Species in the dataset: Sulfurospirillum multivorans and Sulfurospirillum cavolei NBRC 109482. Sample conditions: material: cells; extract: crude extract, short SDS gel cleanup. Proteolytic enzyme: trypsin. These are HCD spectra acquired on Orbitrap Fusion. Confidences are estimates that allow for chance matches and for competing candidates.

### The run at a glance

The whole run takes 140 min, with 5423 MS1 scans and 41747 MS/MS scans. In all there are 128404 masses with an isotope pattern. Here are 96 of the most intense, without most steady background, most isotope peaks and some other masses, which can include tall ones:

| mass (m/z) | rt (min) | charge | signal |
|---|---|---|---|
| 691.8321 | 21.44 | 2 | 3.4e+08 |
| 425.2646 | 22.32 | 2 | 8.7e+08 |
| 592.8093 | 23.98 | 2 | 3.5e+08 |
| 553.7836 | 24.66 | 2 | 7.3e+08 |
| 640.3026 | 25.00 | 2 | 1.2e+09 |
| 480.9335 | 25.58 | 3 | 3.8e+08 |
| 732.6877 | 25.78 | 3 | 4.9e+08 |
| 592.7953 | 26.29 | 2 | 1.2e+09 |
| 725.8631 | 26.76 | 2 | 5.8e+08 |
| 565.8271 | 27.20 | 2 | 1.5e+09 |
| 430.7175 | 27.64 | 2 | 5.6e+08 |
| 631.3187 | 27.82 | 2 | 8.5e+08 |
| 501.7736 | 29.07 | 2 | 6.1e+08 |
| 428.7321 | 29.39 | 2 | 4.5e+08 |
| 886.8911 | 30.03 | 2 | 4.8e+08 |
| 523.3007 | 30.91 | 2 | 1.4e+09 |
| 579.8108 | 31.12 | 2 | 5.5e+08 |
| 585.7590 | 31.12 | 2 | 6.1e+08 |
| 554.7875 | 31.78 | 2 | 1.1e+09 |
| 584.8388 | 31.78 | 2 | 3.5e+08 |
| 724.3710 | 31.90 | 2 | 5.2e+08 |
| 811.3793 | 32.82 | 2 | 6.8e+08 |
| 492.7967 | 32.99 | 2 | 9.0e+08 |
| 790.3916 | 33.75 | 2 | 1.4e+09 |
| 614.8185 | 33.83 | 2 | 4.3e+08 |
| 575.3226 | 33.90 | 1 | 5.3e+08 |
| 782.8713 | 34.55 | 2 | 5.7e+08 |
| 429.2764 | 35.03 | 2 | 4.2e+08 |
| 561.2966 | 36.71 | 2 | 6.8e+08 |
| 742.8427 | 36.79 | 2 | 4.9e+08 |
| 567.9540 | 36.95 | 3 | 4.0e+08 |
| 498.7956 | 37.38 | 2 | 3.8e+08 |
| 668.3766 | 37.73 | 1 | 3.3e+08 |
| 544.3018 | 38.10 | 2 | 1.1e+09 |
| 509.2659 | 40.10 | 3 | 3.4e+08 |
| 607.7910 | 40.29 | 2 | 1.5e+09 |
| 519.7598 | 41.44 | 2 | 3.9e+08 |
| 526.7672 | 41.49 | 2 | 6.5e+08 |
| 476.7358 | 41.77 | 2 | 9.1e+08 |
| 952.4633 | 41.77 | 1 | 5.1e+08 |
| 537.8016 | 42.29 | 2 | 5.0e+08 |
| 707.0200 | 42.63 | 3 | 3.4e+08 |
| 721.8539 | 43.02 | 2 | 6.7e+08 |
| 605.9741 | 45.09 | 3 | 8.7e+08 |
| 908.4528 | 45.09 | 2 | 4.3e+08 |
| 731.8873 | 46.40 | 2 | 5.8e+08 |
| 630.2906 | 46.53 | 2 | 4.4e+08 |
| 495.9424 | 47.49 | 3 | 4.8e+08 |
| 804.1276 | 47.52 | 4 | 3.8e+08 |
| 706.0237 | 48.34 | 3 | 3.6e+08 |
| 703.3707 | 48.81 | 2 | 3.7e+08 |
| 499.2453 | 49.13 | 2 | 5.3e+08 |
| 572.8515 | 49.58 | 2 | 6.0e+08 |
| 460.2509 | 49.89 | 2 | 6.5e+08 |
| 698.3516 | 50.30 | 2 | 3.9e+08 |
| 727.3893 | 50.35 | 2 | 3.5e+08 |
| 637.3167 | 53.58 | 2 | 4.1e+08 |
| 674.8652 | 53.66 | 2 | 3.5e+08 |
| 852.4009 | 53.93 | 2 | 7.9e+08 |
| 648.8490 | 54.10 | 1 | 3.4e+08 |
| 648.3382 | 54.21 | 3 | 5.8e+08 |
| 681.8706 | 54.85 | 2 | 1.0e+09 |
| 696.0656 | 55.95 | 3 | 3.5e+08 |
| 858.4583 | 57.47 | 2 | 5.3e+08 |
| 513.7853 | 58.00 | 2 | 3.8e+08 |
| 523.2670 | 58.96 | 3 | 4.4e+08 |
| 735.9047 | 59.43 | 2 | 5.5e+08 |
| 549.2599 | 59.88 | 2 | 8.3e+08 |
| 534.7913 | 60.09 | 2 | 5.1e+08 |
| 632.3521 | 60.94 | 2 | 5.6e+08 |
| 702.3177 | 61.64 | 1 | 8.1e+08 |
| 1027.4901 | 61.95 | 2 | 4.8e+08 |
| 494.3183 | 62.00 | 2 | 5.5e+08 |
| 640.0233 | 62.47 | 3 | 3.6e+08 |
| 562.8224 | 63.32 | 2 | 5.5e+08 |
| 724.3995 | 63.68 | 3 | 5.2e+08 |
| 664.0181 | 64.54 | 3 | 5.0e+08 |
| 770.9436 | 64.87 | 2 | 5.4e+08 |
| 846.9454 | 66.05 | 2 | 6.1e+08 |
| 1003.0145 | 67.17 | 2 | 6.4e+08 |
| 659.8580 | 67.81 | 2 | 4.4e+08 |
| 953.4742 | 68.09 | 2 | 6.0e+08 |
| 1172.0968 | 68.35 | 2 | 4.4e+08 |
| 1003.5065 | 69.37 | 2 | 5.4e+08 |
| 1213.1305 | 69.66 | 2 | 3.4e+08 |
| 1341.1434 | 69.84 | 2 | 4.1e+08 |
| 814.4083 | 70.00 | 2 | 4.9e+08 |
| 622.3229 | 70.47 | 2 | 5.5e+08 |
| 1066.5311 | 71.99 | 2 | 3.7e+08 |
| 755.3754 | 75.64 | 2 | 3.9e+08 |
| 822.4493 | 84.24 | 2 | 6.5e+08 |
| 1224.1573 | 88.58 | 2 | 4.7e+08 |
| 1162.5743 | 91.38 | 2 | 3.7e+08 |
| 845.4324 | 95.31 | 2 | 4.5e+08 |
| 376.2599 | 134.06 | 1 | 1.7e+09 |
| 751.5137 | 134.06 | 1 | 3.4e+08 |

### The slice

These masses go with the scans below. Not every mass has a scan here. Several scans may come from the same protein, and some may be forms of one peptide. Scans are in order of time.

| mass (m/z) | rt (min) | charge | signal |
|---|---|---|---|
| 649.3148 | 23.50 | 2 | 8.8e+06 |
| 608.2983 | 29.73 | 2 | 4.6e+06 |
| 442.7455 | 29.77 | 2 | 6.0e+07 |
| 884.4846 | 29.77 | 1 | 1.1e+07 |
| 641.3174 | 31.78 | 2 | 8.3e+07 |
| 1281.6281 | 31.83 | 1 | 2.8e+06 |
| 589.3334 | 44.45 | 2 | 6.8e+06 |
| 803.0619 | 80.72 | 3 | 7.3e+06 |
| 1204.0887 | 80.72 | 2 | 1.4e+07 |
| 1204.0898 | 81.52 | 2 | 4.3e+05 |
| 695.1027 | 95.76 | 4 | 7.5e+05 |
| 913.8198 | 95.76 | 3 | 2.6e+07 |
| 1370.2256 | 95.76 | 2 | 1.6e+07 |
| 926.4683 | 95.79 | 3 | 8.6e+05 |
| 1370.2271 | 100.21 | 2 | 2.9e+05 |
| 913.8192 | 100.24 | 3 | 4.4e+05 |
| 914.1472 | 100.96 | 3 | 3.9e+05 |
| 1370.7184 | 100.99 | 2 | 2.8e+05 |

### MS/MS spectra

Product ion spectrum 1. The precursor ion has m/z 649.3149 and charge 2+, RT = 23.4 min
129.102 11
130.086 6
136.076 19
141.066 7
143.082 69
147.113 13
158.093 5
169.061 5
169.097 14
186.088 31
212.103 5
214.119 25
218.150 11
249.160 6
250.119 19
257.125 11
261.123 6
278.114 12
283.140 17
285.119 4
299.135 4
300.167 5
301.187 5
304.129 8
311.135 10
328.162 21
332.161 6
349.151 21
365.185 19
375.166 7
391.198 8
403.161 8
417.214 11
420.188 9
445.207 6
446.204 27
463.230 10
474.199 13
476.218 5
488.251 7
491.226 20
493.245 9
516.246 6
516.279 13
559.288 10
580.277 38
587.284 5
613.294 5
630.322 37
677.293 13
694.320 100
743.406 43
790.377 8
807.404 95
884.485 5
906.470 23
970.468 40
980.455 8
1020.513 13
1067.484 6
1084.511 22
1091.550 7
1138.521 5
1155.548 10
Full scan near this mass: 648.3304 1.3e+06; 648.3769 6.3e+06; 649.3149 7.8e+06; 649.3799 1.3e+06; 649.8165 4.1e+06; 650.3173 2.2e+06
Likeliest peptide: AAANYLNSQM[+15.9949]AK, 99%
Source protein: Branched-chain-amino-acid aminotransferase (ilvE, A0AA86DX30)
Assigned peaks: 129.102 [y1-H2O] | 130.086 [y1-NH3] | 136.076 [immonium Y] | 143.082 [b2] | 147.113 [y1] | 158.093 [internal AN-CO] | 186.088 [internal AN] | 214.119 [b3] | 218.150 [y2] | 250.119 [internal NY-CO] | 257.125 [internal AAN] | 278.114 [internal NY] | 300.167 [a4] | 301.187 [y3-CH4SO] | 311.135 [b4-NH3] | 328.162 [b4] | 349.151 [internal ANY] | 365.185 [y3] | 391.198 [internal NYL] | 420.188 [internal AANY] | 463.230 [a5] | 474.199 [b5-NH3] | 476.218 [y4-NH3] | 491.226 [b5] | 493.245 [y4] | 516.279 [y5-CH4SO] | 580.277 [y5] | 587.284 [b6-NH3] | 630.322 [y6-CH4SO] | 677.293 [y6-NH3] | 694.320 [y6] | 743.406 [y7-CH4SO] | 790.377 [y7-NH3] | 807.404 [y7] | 906.470 [y8-CH4SO] | 970.468 [y8] | 1020.513 [y9-CH4SO] | 1067.484 [y9-NH3] | 1084.511 [y9] | 1091.550 [y10-CH4SO] | 1138.521 [y10-NH3] | 1155.548 [y10]

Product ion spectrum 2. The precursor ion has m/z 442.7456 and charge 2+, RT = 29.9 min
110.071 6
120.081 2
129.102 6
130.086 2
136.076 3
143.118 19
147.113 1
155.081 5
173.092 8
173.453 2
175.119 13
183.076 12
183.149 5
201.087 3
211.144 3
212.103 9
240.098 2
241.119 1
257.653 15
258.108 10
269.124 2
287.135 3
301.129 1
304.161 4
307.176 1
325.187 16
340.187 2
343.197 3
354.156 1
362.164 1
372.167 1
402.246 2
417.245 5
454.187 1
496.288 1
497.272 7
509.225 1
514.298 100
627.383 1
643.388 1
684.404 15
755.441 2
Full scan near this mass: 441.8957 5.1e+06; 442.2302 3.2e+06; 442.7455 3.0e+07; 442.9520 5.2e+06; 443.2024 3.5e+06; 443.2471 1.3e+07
Likeliest peptide: EAGIPIER, 99%
Source protein: Branched-chain-amino-acid aminotransferase (ilvE, A0AA86DX30)
Assigned peaks: 173.092 [a2] | 175.119 [y1] | 183.076 [b2-H2O] | 183.149 [internal IP-CO] | 201.087 [b2] | 211.144 [internal IP] | 240.098 [b3-H2O] | 257.653 [y4(2+)] | 258.108 [b3] | 287.135 [y2-NH3] | 304.161 [y2] | 340.187 [internal PIE] | 417.245 [y3] | 496.288 [y4-H2O] | 497.272 [y4-NH3] | 514.298 [y4] | 627.383 [y5] | 684.404 [y6] | 755.441 [y7]

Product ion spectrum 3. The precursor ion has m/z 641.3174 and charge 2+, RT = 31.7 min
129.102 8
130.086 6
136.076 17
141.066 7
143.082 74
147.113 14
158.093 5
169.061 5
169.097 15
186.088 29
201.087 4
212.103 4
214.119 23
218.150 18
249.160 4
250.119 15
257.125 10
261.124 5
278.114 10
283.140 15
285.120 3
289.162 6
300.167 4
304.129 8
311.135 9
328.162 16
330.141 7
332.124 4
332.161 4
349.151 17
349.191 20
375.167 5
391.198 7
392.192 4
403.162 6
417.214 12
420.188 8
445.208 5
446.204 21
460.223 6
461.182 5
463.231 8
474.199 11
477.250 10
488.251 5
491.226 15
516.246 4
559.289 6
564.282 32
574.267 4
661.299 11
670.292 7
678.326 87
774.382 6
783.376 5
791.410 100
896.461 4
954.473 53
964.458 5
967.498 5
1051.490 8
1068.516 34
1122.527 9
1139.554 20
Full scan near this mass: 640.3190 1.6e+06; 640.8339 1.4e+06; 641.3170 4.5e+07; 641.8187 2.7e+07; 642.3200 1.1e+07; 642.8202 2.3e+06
Against scan 1, this peptide measures about 15.99 Da lighter. Shared peaks include that scan's b2, b3, b4, b5, y1 and y2. Moved by the same mass: that scan's y3 to 349.191, y4 to 477.250, y5 to 564.282, y6 to 678.326, y7 to 791.410.
Likeliest peptide: AAANYLNSQMAK, 99%
Source protein: Branched-chain-amino-acid aminotransferase (ilvE, A0AA86DX30)
Assigned peaks: 129.102 [y1-H2O] | 130.086 [y1-NH3] | 136.076 [immonium Y] | 143.082 [b2] | 147.113 [y1] | 158.093 [internal AN-CO] | 186.088 [internal AN] | 214.119 [b3] | 218.150 [y2] | 250.119 [internal NY-CO] | 257.125 [internal AAN] | 278.114 [internal NY] | 300.167 [a4] | 311.135 [b4-NH3] | 328.162 [b4] | 330.141 [internal NSQ] | 332.161 [y3-NH3] | 349.151 [internal ANY] | 349.191 [y3] | 391.198 [internal NYL] | 420.188 [internal AANY] | 460.223 [y4-NH3] | 461.182 [internal NSQM] | 463.231 [a5] | 474.199 [b5-NH3] | 477.250 [y4] | 491.226 [b5] | 564.282 [y5] | 661.299 [y6-NH3] | 678.326 [y6] | 774.382 [y7-NH3] | 791.410 [y7] | 954.473 [y8] | 1051.490 [y9-NH3] | 1068.516 [y9] | 1122.527 [y10-NH3] | 1139.554 [y10]

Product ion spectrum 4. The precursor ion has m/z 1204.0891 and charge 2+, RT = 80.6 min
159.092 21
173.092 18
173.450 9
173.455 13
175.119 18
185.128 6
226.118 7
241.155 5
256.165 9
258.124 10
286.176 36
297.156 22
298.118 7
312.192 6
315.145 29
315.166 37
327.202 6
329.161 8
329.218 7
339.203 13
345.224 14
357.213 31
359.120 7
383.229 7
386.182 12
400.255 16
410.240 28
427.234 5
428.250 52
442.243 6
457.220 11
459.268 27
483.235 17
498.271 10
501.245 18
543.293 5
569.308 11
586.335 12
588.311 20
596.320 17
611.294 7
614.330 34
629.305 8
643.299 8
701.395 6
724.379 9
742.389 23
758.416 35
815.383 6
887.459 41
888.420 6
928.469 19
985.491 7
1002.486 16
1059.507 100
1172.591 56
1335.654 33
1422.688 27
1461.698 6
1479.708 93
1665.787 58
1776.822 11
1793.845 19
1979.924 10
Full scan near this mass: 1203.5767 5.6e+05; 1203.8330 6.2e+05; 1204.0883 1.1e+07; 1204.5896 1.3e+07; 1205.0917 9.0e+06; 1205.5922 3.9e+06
Likeliest peptide: TAIAAWQWGSYLGDEGLENGIR, 99%
Source protein: Branched-chain-amino-acid aminotransferase (ilvE, A0AA86DX30)
Assigned peaks: 159.092 [immonium W] | 173.092 [b2] | 175.119 [y1] | 185.128 [internal AI] | 256.165 [internal AIA] | 258.124 [internal AW] | 286.176 [b3] | 315.145 [internal WQ] | 327.202 [internal AIAA] | 329.161 [internal AAW] | 329.218 [a4] | 339.203 [b4-H2O] | 345.224 [y3] | 357.213 [b4] | 359.120 [internal GDEG] | 386.182 [internal AWQ] | 400.255 [a5] | 410.240 [b5-H2O] | 428.250 [b5] | 442.243 [y4-NH3] | 457.220 [internal AAWQ] | 459.268 [y4] | 586.335 [a6] | 588.311 [y5] | 596.320 [b6-H2O] | 614.330 [b6] | 701.395 [y6] | 724.379 [b7-H2O] | 742.389 [b7] | 758.416 [y7] | 887.459 [y8] | 888.420 [y16-H2O(2+)] | 928.469 [b8] | 985.491 [b9] | 1002.486 [y9] | 1059.507 [y10] | 1172.591 [y11] | 1335.654 [y12] | 1422.688 [y13] | 1461.698 [y14-H2O] | 1479.708 [y14] | 1665.787 [y15] | 1776.822 [y16-NH3] | 1793.845 [y16] | 1979.924 [y17]

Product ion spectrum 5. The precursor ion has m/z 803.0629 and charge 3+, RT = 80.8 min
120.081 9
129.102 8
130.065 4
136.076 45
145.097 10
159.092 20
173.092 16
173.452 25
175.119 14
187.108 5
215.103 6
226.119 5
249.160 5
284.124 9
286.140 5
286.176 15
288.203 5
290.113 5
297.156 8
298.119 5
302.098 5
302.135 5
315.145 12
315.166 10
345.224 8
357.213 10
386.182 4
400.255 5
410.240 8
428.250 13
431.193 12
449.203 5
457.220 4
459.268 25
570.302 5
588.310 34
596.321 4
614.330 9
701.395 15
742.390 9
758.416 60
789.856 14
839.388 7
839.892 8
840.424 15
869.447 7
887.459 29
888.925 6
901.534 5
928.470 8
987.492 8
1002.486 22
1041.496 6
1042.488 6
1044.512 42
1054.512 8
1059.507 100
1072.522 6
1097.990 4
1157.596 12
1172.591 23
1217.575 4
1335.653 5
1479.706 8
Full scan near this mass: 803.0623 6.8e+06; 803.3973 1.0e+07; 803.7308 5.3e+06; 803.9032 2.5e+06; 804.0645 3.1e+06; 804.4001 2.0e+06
Same neutral mass as scan 4, in a different charge state and at about the same time. The peaks in common include scan 4's y6, y7, y8, y9, y10, y11, y12 and y14.
Likeliest peptide: TAIAAWQWGSYLGDEGLENGIR, 99%
Source protein: Branched-chain-amino-acid aminotransferase (ilvE, A0AA86DX30)
Assigned peaks: 136.076 [immonium Y] | 145.097 [a2] | 159.092 [immonium W] | 173.092 [b2] | 175.119 [y1] | 286.140 [internal LGD] | 286.176 [b3] | 288.203 [y2] | 302.098 [internal GDE] | 315.145 [internal WQ] | 345.224 [y3] | 357.213 [b4] | 386.182 [internal AWQ] | 400.255 [a5] | 410.240 [b5-H2O] | 428.250 [b5] | 449.203 [internal YLGD] | 457.220 [internal AAWQ] | 459.268 [y4] | 570.302 [y5-H2O] | 588.310 [y5] | 596.321 [b6-H2O] | 614.330 [b6] | 701.395 [y6] | 742.390 [b7] | 758.416 [y7] | 869.447 [y8-H2O] | 887.459 [y8] | 928.470 [b8] | 1002.486 [y9] | 1041.496 [y10-H2O] | 1042.488 [y10-NH3] | 1054.512 [b10-H2O] | 1059.507 [y10] | 1072.522 [b10] | 1172.591 [y11] | 1217.575 [b11-H2O] | 1335.653 [y12] | 1479.706 [y14]

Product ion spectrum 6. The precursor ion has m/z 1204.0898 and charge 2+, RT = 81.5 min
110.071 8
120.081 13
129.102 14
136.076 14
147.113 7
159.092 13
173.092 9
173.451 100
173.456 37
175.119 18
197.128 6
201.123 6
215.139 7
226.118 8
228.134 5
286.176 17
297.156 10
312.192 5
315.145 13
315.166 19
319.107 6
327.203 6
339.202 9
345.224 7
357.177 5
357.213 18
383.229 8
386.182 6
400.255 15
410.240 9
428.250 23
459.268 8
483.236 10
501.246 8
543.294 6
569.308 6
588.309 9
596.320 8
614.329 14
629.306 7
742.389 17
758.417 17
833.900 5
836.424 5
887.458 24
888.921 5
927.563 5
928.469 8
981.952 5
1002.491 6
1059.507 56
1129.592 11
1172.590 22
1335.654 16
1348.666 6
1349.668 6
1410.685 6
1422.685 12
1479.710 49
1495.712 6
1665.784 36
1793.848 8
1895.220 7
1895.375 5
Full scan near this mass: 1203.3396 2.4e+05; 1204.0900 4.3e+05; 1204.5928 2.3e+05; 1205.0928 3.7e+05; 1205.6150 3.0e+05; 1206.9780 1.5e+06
Same precursor as scan 4. Shared peaks include scan 4's y9, y10, y11, y12, y13, y14, y15 and y16.
Likeliest peptide: TAIAAWQWGSYLGDEGLENGIR, 99%
Source protein: Branched-chain-amino-acid aminotransferase (ilvE, A0AA86DX30)
Assigned peaks: 136.076 [immonium Y] | 159.092 [immonium W] | 173.092 [b2] | 175.119 [y1] | 286.176 [b3] | 315.145 [internal WQ] | 327.203 [internal AIAA] | 339.202 [b4-H2O] | 345.224 [y3] | 357.177 [internal LEN] | 357.213 [b4] | 386.182 [internal AWQ] | 400.255 [a5] | 410.240 [b5-H2O] | 428.250 [b5] | 459.268 [y4] | 588.309 [y5] | 596.320 [b6-H2O] | 614.329 [b6] | 742.389 [b7] | 758.417 [y7] | 887.458 [y8] | 888.921 [y16-NH3(2+)] | 928.469 [b8] | 981.952 [y17-NH3(2+)] | 1002.491 [y9] | 1059.507 [y10] | 1172.590 [y11] | 1335.654 [y12] | 1348.666 [b12] | 1349.668 [b12+i] | 1422.685 [y13] | 1479.710 [y14] | 1665.784 [y15] | 1793.848 [y16]

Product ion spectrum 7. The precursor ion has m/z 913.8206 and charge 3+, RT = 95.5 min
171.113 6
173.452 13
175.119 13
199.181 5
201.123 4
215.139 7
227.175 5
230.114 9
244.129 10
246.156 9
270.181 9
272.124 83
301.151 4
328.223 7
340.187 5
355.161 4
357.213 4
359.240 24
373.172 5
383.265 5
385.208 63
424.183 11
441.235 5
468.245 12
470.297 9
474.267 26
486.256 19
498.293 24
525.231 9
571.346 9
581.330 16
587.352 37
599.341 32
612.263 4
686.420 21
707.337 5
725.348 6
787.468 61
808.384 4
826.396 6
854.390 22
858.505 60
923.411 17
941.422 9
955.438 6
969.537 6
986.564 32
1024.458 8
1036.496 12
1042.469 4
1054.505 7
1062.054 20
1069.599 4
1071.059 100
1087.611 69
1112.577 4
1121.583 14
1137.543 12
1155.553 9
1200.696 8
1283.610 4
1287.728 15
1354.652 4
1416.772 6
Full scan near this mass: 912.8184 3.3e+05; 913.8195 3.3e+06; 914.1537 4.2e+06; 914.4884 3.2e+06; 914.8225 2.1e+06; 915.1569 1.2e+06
Likeliest peptide: DGVLITPPNDTSLESITQATVLDLAR, 99%
Source protein: Branched-chain-amino-acid aminotransferase (ilvE, A0AA86DX30)
Assigned peaks: 175.119 [y1] | 199.181 [internal LI-CO] | 201.123 [internal SL] | 215.139 [internal IT] | 227.175 [internal LI] | 230.114 [internal TQ] | 244.129 [a3] | 246.156 [y2] | 270.181 [internal GVL] | 272.124 [b3] | 301.151 [internal TQA] | 328.223 [internal LIT] | 357.213 [a4] | 359.240 [y3] | 383.265 [internal GVLI] | 385.208 [b4] | 424.183 [internal PPND] | 470.297 [a5] | 474.267 [y4] | 498.293 [b5] | 525.231 [internal PPNDT] | 571.346 [a6] | 581.330 [b6-H2O] | 587.352 [y5] | 599.341 [b6] | 612.263 [internal PPNDTS] | 686.420 [y6] | 787.468 [y7] | 858.505 [y8] | 969.537 [y9-NH3] | 986.564 [y9] | 1062.054 [y20-H2O(2+)] | 1069.599 [y10-H2O] | 1071.059 [y20(2+)] | 1087.611 [y10] | 1112.577 [y21-H2O(2+)] | 1121.583 [y21(2+)] | 1200.696 [y11] | 1287.728 [y12] | 1416.772 [y13]

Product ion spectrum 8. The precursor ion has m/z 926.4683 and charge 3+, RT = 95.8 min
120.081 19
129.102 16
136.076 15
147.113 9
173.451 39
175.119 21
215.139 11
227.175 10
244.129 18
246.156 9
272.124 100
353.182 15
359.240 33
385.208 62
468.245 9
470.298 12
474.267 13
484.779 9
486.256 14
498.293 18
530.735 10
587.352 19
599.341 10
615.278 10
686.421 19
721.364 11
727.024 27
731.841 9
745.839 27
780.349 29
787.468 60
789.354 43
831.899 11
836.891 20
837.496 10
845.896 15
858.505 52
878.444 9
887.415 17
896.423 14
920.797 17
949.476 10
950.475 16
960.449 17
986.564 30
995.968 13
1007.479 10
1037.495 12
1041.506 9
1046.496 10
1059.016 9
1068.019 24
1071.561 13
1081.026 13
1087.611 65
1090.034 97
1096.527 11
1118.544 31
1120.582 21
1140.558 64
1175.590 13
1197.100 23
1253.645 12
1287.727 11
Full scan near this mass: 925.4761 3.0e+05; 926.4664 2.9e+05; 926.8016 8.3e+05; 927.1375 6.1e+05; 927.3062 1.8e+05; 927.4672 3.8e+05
Compared with scan 7, the neutral mass is about 37.94 Da heavier. Shared peaks include scan 7's y4, y5, y6, y7, y8, y9, y10 and y12. Shifted by that mass, divided by the ion's charge: that scan's y20(2+) to 1090.034, y21(2+) to 1140.558.
Likeliest peptide: DGVLITPPNDTSLESITQATVLDLAR with a calcium ion in place of two protons (+37.947 Da) (unlocalised), 90%
Source protein: Branched-chain-amino-acid aminotransferase (ilvE, A0AA86DX30)
Assigned peaks: 175.119 [y1] | 215.139 [internal IT] | 227.175 [internal LI] | 244.129 [a3] | 246.156 [y2] | 272.124 [b3] | 359.240 [y3] | 385.208 [b4] | 470.298 [a5] | 474.267 [y4] | 484.779 [y9-H2O(2+)] | 498.293 [b5] | 587.352 [y5] | 599.341 [b6] | 686.421 [y6] | 787.468 [y7] | 858.505 [y8] | 920.797 [prec-NH3(3+)] | 986.564 [y9] | 1041.506 [y19(2+)] | 1081.026 [y20-H2O(2+)] | 1087.611 [y10] | 1090.034 [y20(2+)] | 1140.558 [y21(2+)] | 1197.100 [y22(2+)] | 1253.645 [y23(2+)] | 1287.727 [y12]

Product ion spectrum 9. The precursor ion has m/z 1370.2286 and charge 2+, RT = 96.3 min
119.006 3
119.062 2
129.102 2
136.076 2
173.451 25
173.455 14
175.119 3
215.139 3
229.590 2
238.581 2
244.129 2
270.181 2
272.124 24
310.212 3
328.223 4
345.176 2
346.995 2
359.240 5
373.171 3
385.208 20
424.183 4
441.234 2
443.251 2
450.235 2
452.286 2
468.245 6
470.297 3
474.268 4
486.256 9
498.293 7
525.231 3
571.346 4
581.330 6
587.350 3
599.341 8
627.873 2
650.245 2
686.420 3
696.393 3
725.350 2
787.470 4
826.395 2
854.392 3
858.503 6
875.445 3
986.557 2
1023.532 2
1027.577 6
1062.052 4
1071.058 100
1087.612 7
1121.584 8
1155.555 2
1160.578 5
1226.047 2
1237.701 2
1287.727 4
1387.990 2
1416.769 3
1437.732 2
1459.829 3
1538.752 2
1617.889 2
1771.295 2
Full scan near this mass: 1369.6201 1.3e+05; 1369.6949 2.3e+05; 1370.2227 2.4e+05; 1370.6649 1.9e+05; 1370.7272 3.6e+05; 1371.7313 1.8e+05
The same neutral mass as scan 7, at another charge. Recurring here: that scan's y7, y8, y9, y10, y12, y13, y20(2+) and y21(2+).
Likeliest peptide: DGVLITPPNDTSLESITQATVLDLAR, 99%
Source protein: Branched-chain-amino-acid aminotransferase (ilvE, A0AA86DX30)
Assigned peaks: 175.119 [y1] | 215.139 [internal IT] | 244.129 [a3] | 270.181 [internal GVL] | 272.124 [b3] | 310.212 [internal LIT-H2O] | 328.223 [internal LIT] | 359.240 [y3] | 385.208 [b4] | 424.183 [internal PPND] | 443.251 [internal LESI] | 470.297 [a5] | 474.268 [y4] | 498.293 [b5] | 525.231 [internal PPNDT] | 571.346 [a6] | 581.330 [b6-H2O] | 587.350 [y5] | 599.341 [b6] | 686.420 [y6] | 696.393 [b7] | 787.470 [y7] | 858.503 [y8] | 986.557 [y9] | 1062.052 [y20-H2O(2+)] | 1071.058 [y20(2+)] | 1087.612 [y10] | 1121.584 [y21(2+)] | 1287.727 [y12] | 1416.769 [y13]

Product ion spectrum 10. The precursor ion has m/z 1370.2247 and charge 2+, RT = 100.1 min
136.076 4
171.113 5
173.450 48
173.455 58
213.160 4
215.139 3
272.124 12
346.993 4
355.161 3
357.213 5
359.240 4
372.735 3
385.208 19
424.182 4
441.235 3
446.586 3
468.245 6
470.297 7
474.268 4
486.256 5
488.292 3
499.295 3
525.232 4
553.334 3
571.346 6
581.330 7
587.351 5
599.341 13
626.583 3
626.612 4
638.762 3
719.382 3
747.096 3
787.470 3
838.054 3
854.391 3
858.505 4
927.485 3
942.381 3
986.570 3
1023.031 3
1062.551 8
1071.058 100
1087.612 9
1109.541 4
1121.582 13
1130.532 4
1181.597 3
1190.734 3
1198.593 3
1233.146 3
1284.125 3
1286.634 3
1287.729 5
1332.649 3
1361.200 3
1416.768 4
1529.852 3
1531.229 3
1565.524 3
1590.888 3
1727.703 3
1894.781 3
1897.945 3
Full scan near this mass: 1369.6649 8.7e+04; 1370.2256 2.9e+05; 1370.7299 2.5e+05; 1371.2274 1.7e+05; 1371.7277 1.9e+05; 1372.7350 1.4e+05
The same neutral mass as scan 7, at another charge, but 5 min later. Recurring here: scan 7's y7, y8, y9, y10, y12, y13, y20(2+) and y21(2+).
Likeliest peptide: DGVLITPPNDTSLESITQATVLDLAR, 99%
Source protein: Branched-chain-amino-acid aminotransferase (ilvE, A0AA86DX30)
Assigned peaks: 213.160 [internal VL] | 215.139 [internal IT] | 272.124 [b3] | 357.213 [a4] | 359.240 [y3] | 385.208 [b4] | 424.182 [internal PPND] | 474.268 [y4] | 525.232 [internal PPNDT] | 571.346 [a6] | 581.330 [b6-H2O] | 587.351 [y5] | 599.341 [b6] | 787.470 [y7] | 858.505 [y8] | 986.570 [y9] | 1062.551 [y20-NH3(2+)] | 1071.058 [y20(2+)] | 1087.612 [y10] | 1121.582 [y21(2+)] | 1287.729 [y12] | 1416.768 [y13] | 1529.852 [y14]

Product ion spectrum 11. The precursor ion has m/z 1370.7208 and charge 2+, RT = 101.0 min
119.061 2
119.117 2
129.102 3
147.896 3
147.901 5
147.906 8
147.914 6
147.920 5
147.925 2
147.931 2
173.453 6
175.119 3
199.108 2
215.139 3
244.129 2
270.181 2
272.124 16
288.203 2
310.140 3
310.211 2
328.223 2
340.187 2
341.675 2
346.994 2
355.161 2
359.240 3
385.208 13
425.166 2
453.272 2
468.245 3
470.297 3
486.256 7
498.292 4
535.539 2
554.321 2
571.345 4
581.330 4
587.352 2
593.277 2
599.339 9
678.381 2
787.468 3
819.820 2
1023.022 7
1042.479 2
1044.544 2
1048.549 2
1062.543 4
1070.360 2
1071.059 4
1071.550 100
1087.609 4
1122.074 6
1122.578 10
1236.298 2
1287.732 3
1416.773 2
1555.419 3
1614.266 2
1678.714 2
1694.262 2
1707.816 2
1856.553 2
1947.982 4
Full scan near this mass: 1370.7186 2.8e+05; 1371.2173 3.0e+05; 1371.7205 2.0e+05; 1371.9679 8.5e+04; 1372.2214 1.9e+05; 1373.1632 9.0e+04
Against scan 9, this peptide measures about 0.98 Da heavier. Recurring here: that scan's b6, y1, y3, y5, y7, y10, y12 and y13. Shifted by that mass, divided by the ion's charge: that scan's y20(2+) to 1071.550, y21(2+) to 1122.074.
Likeliest peptide: DGVLITPPN[+0.9840]DTSLESITQATVLDLAR, 90%
Source protein: Branched-chain-amino-acid aminotransferase (ilvE, A0AA86DX30)
Assigned peaks: 175.119 [y1] | 199.108 [internal TP] | 215.139 [internal IT] | 244.129 [a3] | 270.181 [internal GVL] | 272.124 [b3] | 310.140 [internal PPN[+0.9840]] | 310.211 [internal LIT-H2O] | 328.223 [internal LIT] | 359.240 [y3] | 385.208 [b4] | 425.166 [internal PPN[+0.9840]D] | 470.297 [a5] | 498.292 [b5] | 571.345 [a6] | 581.330 [b6-H2O] | 587.352 [y5] | 599.339 [b6] | 678.381 [b7-H2O] | 787.468 [y7] | 1023.022 [y19(2+)] | 1062.543 [y20-H2O(2+)] | 1071.550 [y20(2+)] | 1087.609 [y10] | 1122.074 [y21(2+)] | 1122.578 [y21(2+)+i] | 1287.732 [y12] | 1416.773 [y13] | 1947.982 [y18]

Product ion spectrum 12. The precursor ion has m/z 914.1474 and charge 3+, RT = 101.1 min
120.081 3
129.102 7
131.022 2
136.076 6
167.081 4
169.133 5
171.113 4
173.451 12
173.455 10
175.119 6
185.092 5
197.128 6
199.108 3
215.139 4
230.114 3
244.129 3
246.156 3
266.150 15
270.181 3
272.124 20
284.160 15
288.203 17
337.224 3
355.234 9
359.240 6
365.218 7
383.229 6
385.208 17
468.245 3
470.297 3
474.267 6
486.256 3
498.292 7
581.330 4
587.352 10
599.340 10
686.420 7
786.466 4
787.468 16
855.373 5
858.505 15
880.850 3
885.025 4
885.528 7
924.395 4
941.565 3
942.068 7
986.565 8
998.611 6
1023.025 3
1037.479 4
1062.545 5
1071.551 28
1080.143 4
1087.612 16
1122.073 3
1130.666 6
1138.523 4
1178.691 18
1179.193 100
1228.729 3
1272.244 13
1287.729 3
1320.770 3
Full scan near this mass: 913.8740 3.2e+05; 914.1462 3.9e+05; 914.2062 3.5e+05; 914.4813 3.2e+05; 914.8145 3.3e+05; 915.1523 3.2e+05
The same neutral mass as scan 11, at another charge and at about the same time. The peaks in common include that scan's y3, y5, y7, y10, y12, y19(2+), y20(2+) and y21(2+).
Likeliest peptide: DGVLITPPN[+0.9840]DTSLESITQATVLDLAR, 90%
Source protein: Branched-chain-amino-acid aminotransferase (ilvE, A0AA86DX30)
Assigned peaks: 175.119 [y1] | 244.129 [a3] | 246.156 [y2] | 270.181 [internal GVL] | 272.124 [b3] | 359.240 [y3] | 385.208 [b4] | 470.297 [a5] | 474.267 [y4] | 498.292 [b5] | 581.330 [b6-H2O] | 587.352 [y5] | 599.340 [b6] | 686.420 [y6] | 787.468 [y7] | 858.505 [y8] | 986.565 [y9] | 1023.025 [y19(2+)] | 1062.545 [y20-H2O(2+)] | 1071.551 [y20(2+)] | 1087.612 [y10] | 1122.073 [y21(2+)] | 1287.729 [y12]

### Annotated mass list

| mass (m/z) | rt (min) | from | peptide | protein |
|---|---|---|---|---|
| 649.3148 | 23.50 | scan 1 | AAANYLNSQM[+15.9949]AK | ilvE |
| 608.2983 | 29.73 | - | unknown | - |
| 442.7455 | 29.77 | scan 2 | EAGIPIER | ilvE |
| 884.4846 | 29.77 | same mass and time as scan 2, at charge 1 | EAGIPIER | ilvE |
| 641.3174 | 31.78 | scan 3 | AAANYLNSQMAK | ilvE |
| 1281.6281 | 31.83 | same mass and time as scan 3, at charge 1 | AAANYLNSQMAK | ilvE |
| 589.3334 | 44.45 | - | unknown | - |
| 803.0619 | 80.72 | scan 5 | TAIAAWQWGSYLGDEGLENGIR | ilvE |
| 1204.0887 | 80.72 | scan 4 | TAIAAWQWGSYLGDEGLENGIR | ilvE |
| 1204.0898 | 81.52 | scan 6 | TAIAAWQWGSYLGDEGLENGIR | ilvE |
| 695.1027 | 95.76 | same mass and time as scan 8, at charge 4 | DGVLITPPNDTSLESITQATVLDLAR with a calcium ion in place of two protons (+37.947 Da); the site is not settled | ilvE |
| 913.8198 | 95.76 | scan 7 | DGVLITPPNDTSLESITQATVLDLAR | ilvE |
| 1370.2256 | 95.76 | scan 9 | DGVLITPPNDTSLESITQATVLDLAR | ilvE |
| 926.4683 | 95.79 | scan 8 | DGVLITPPNDTSLESITQATVLDLAR with a calcium ion in place of two protons (+37.947 Da) (unlocalised) | ilvE |
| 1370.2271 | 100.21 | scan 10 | DGVLITPPNDTSLESITQATVLDLAR | ilvE |
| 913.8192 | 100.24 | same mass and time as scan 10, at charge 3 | DGVLITPPNDTSLESITQATVLDLAR | ilvE |
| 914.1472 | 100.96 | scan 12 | DGVLITPPN[+0.9840]DTSLESITQATVLDLAR | ilvE |
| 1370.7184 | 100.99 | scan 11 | DGVLITPPN[+0.9840]DTSLESITQATVLDLAR | ilvE |

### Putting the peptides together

- Scans 1, 2, 3, 4, 5, 6, 7, 8, 9, 10, 11 and 12: 4 peptides of Branched-chain-amino-acid aminotransferase (ilvE, A0AA86DX30). These scans cover residues 118-139, 159-170 and 203-236 of its 304 residues.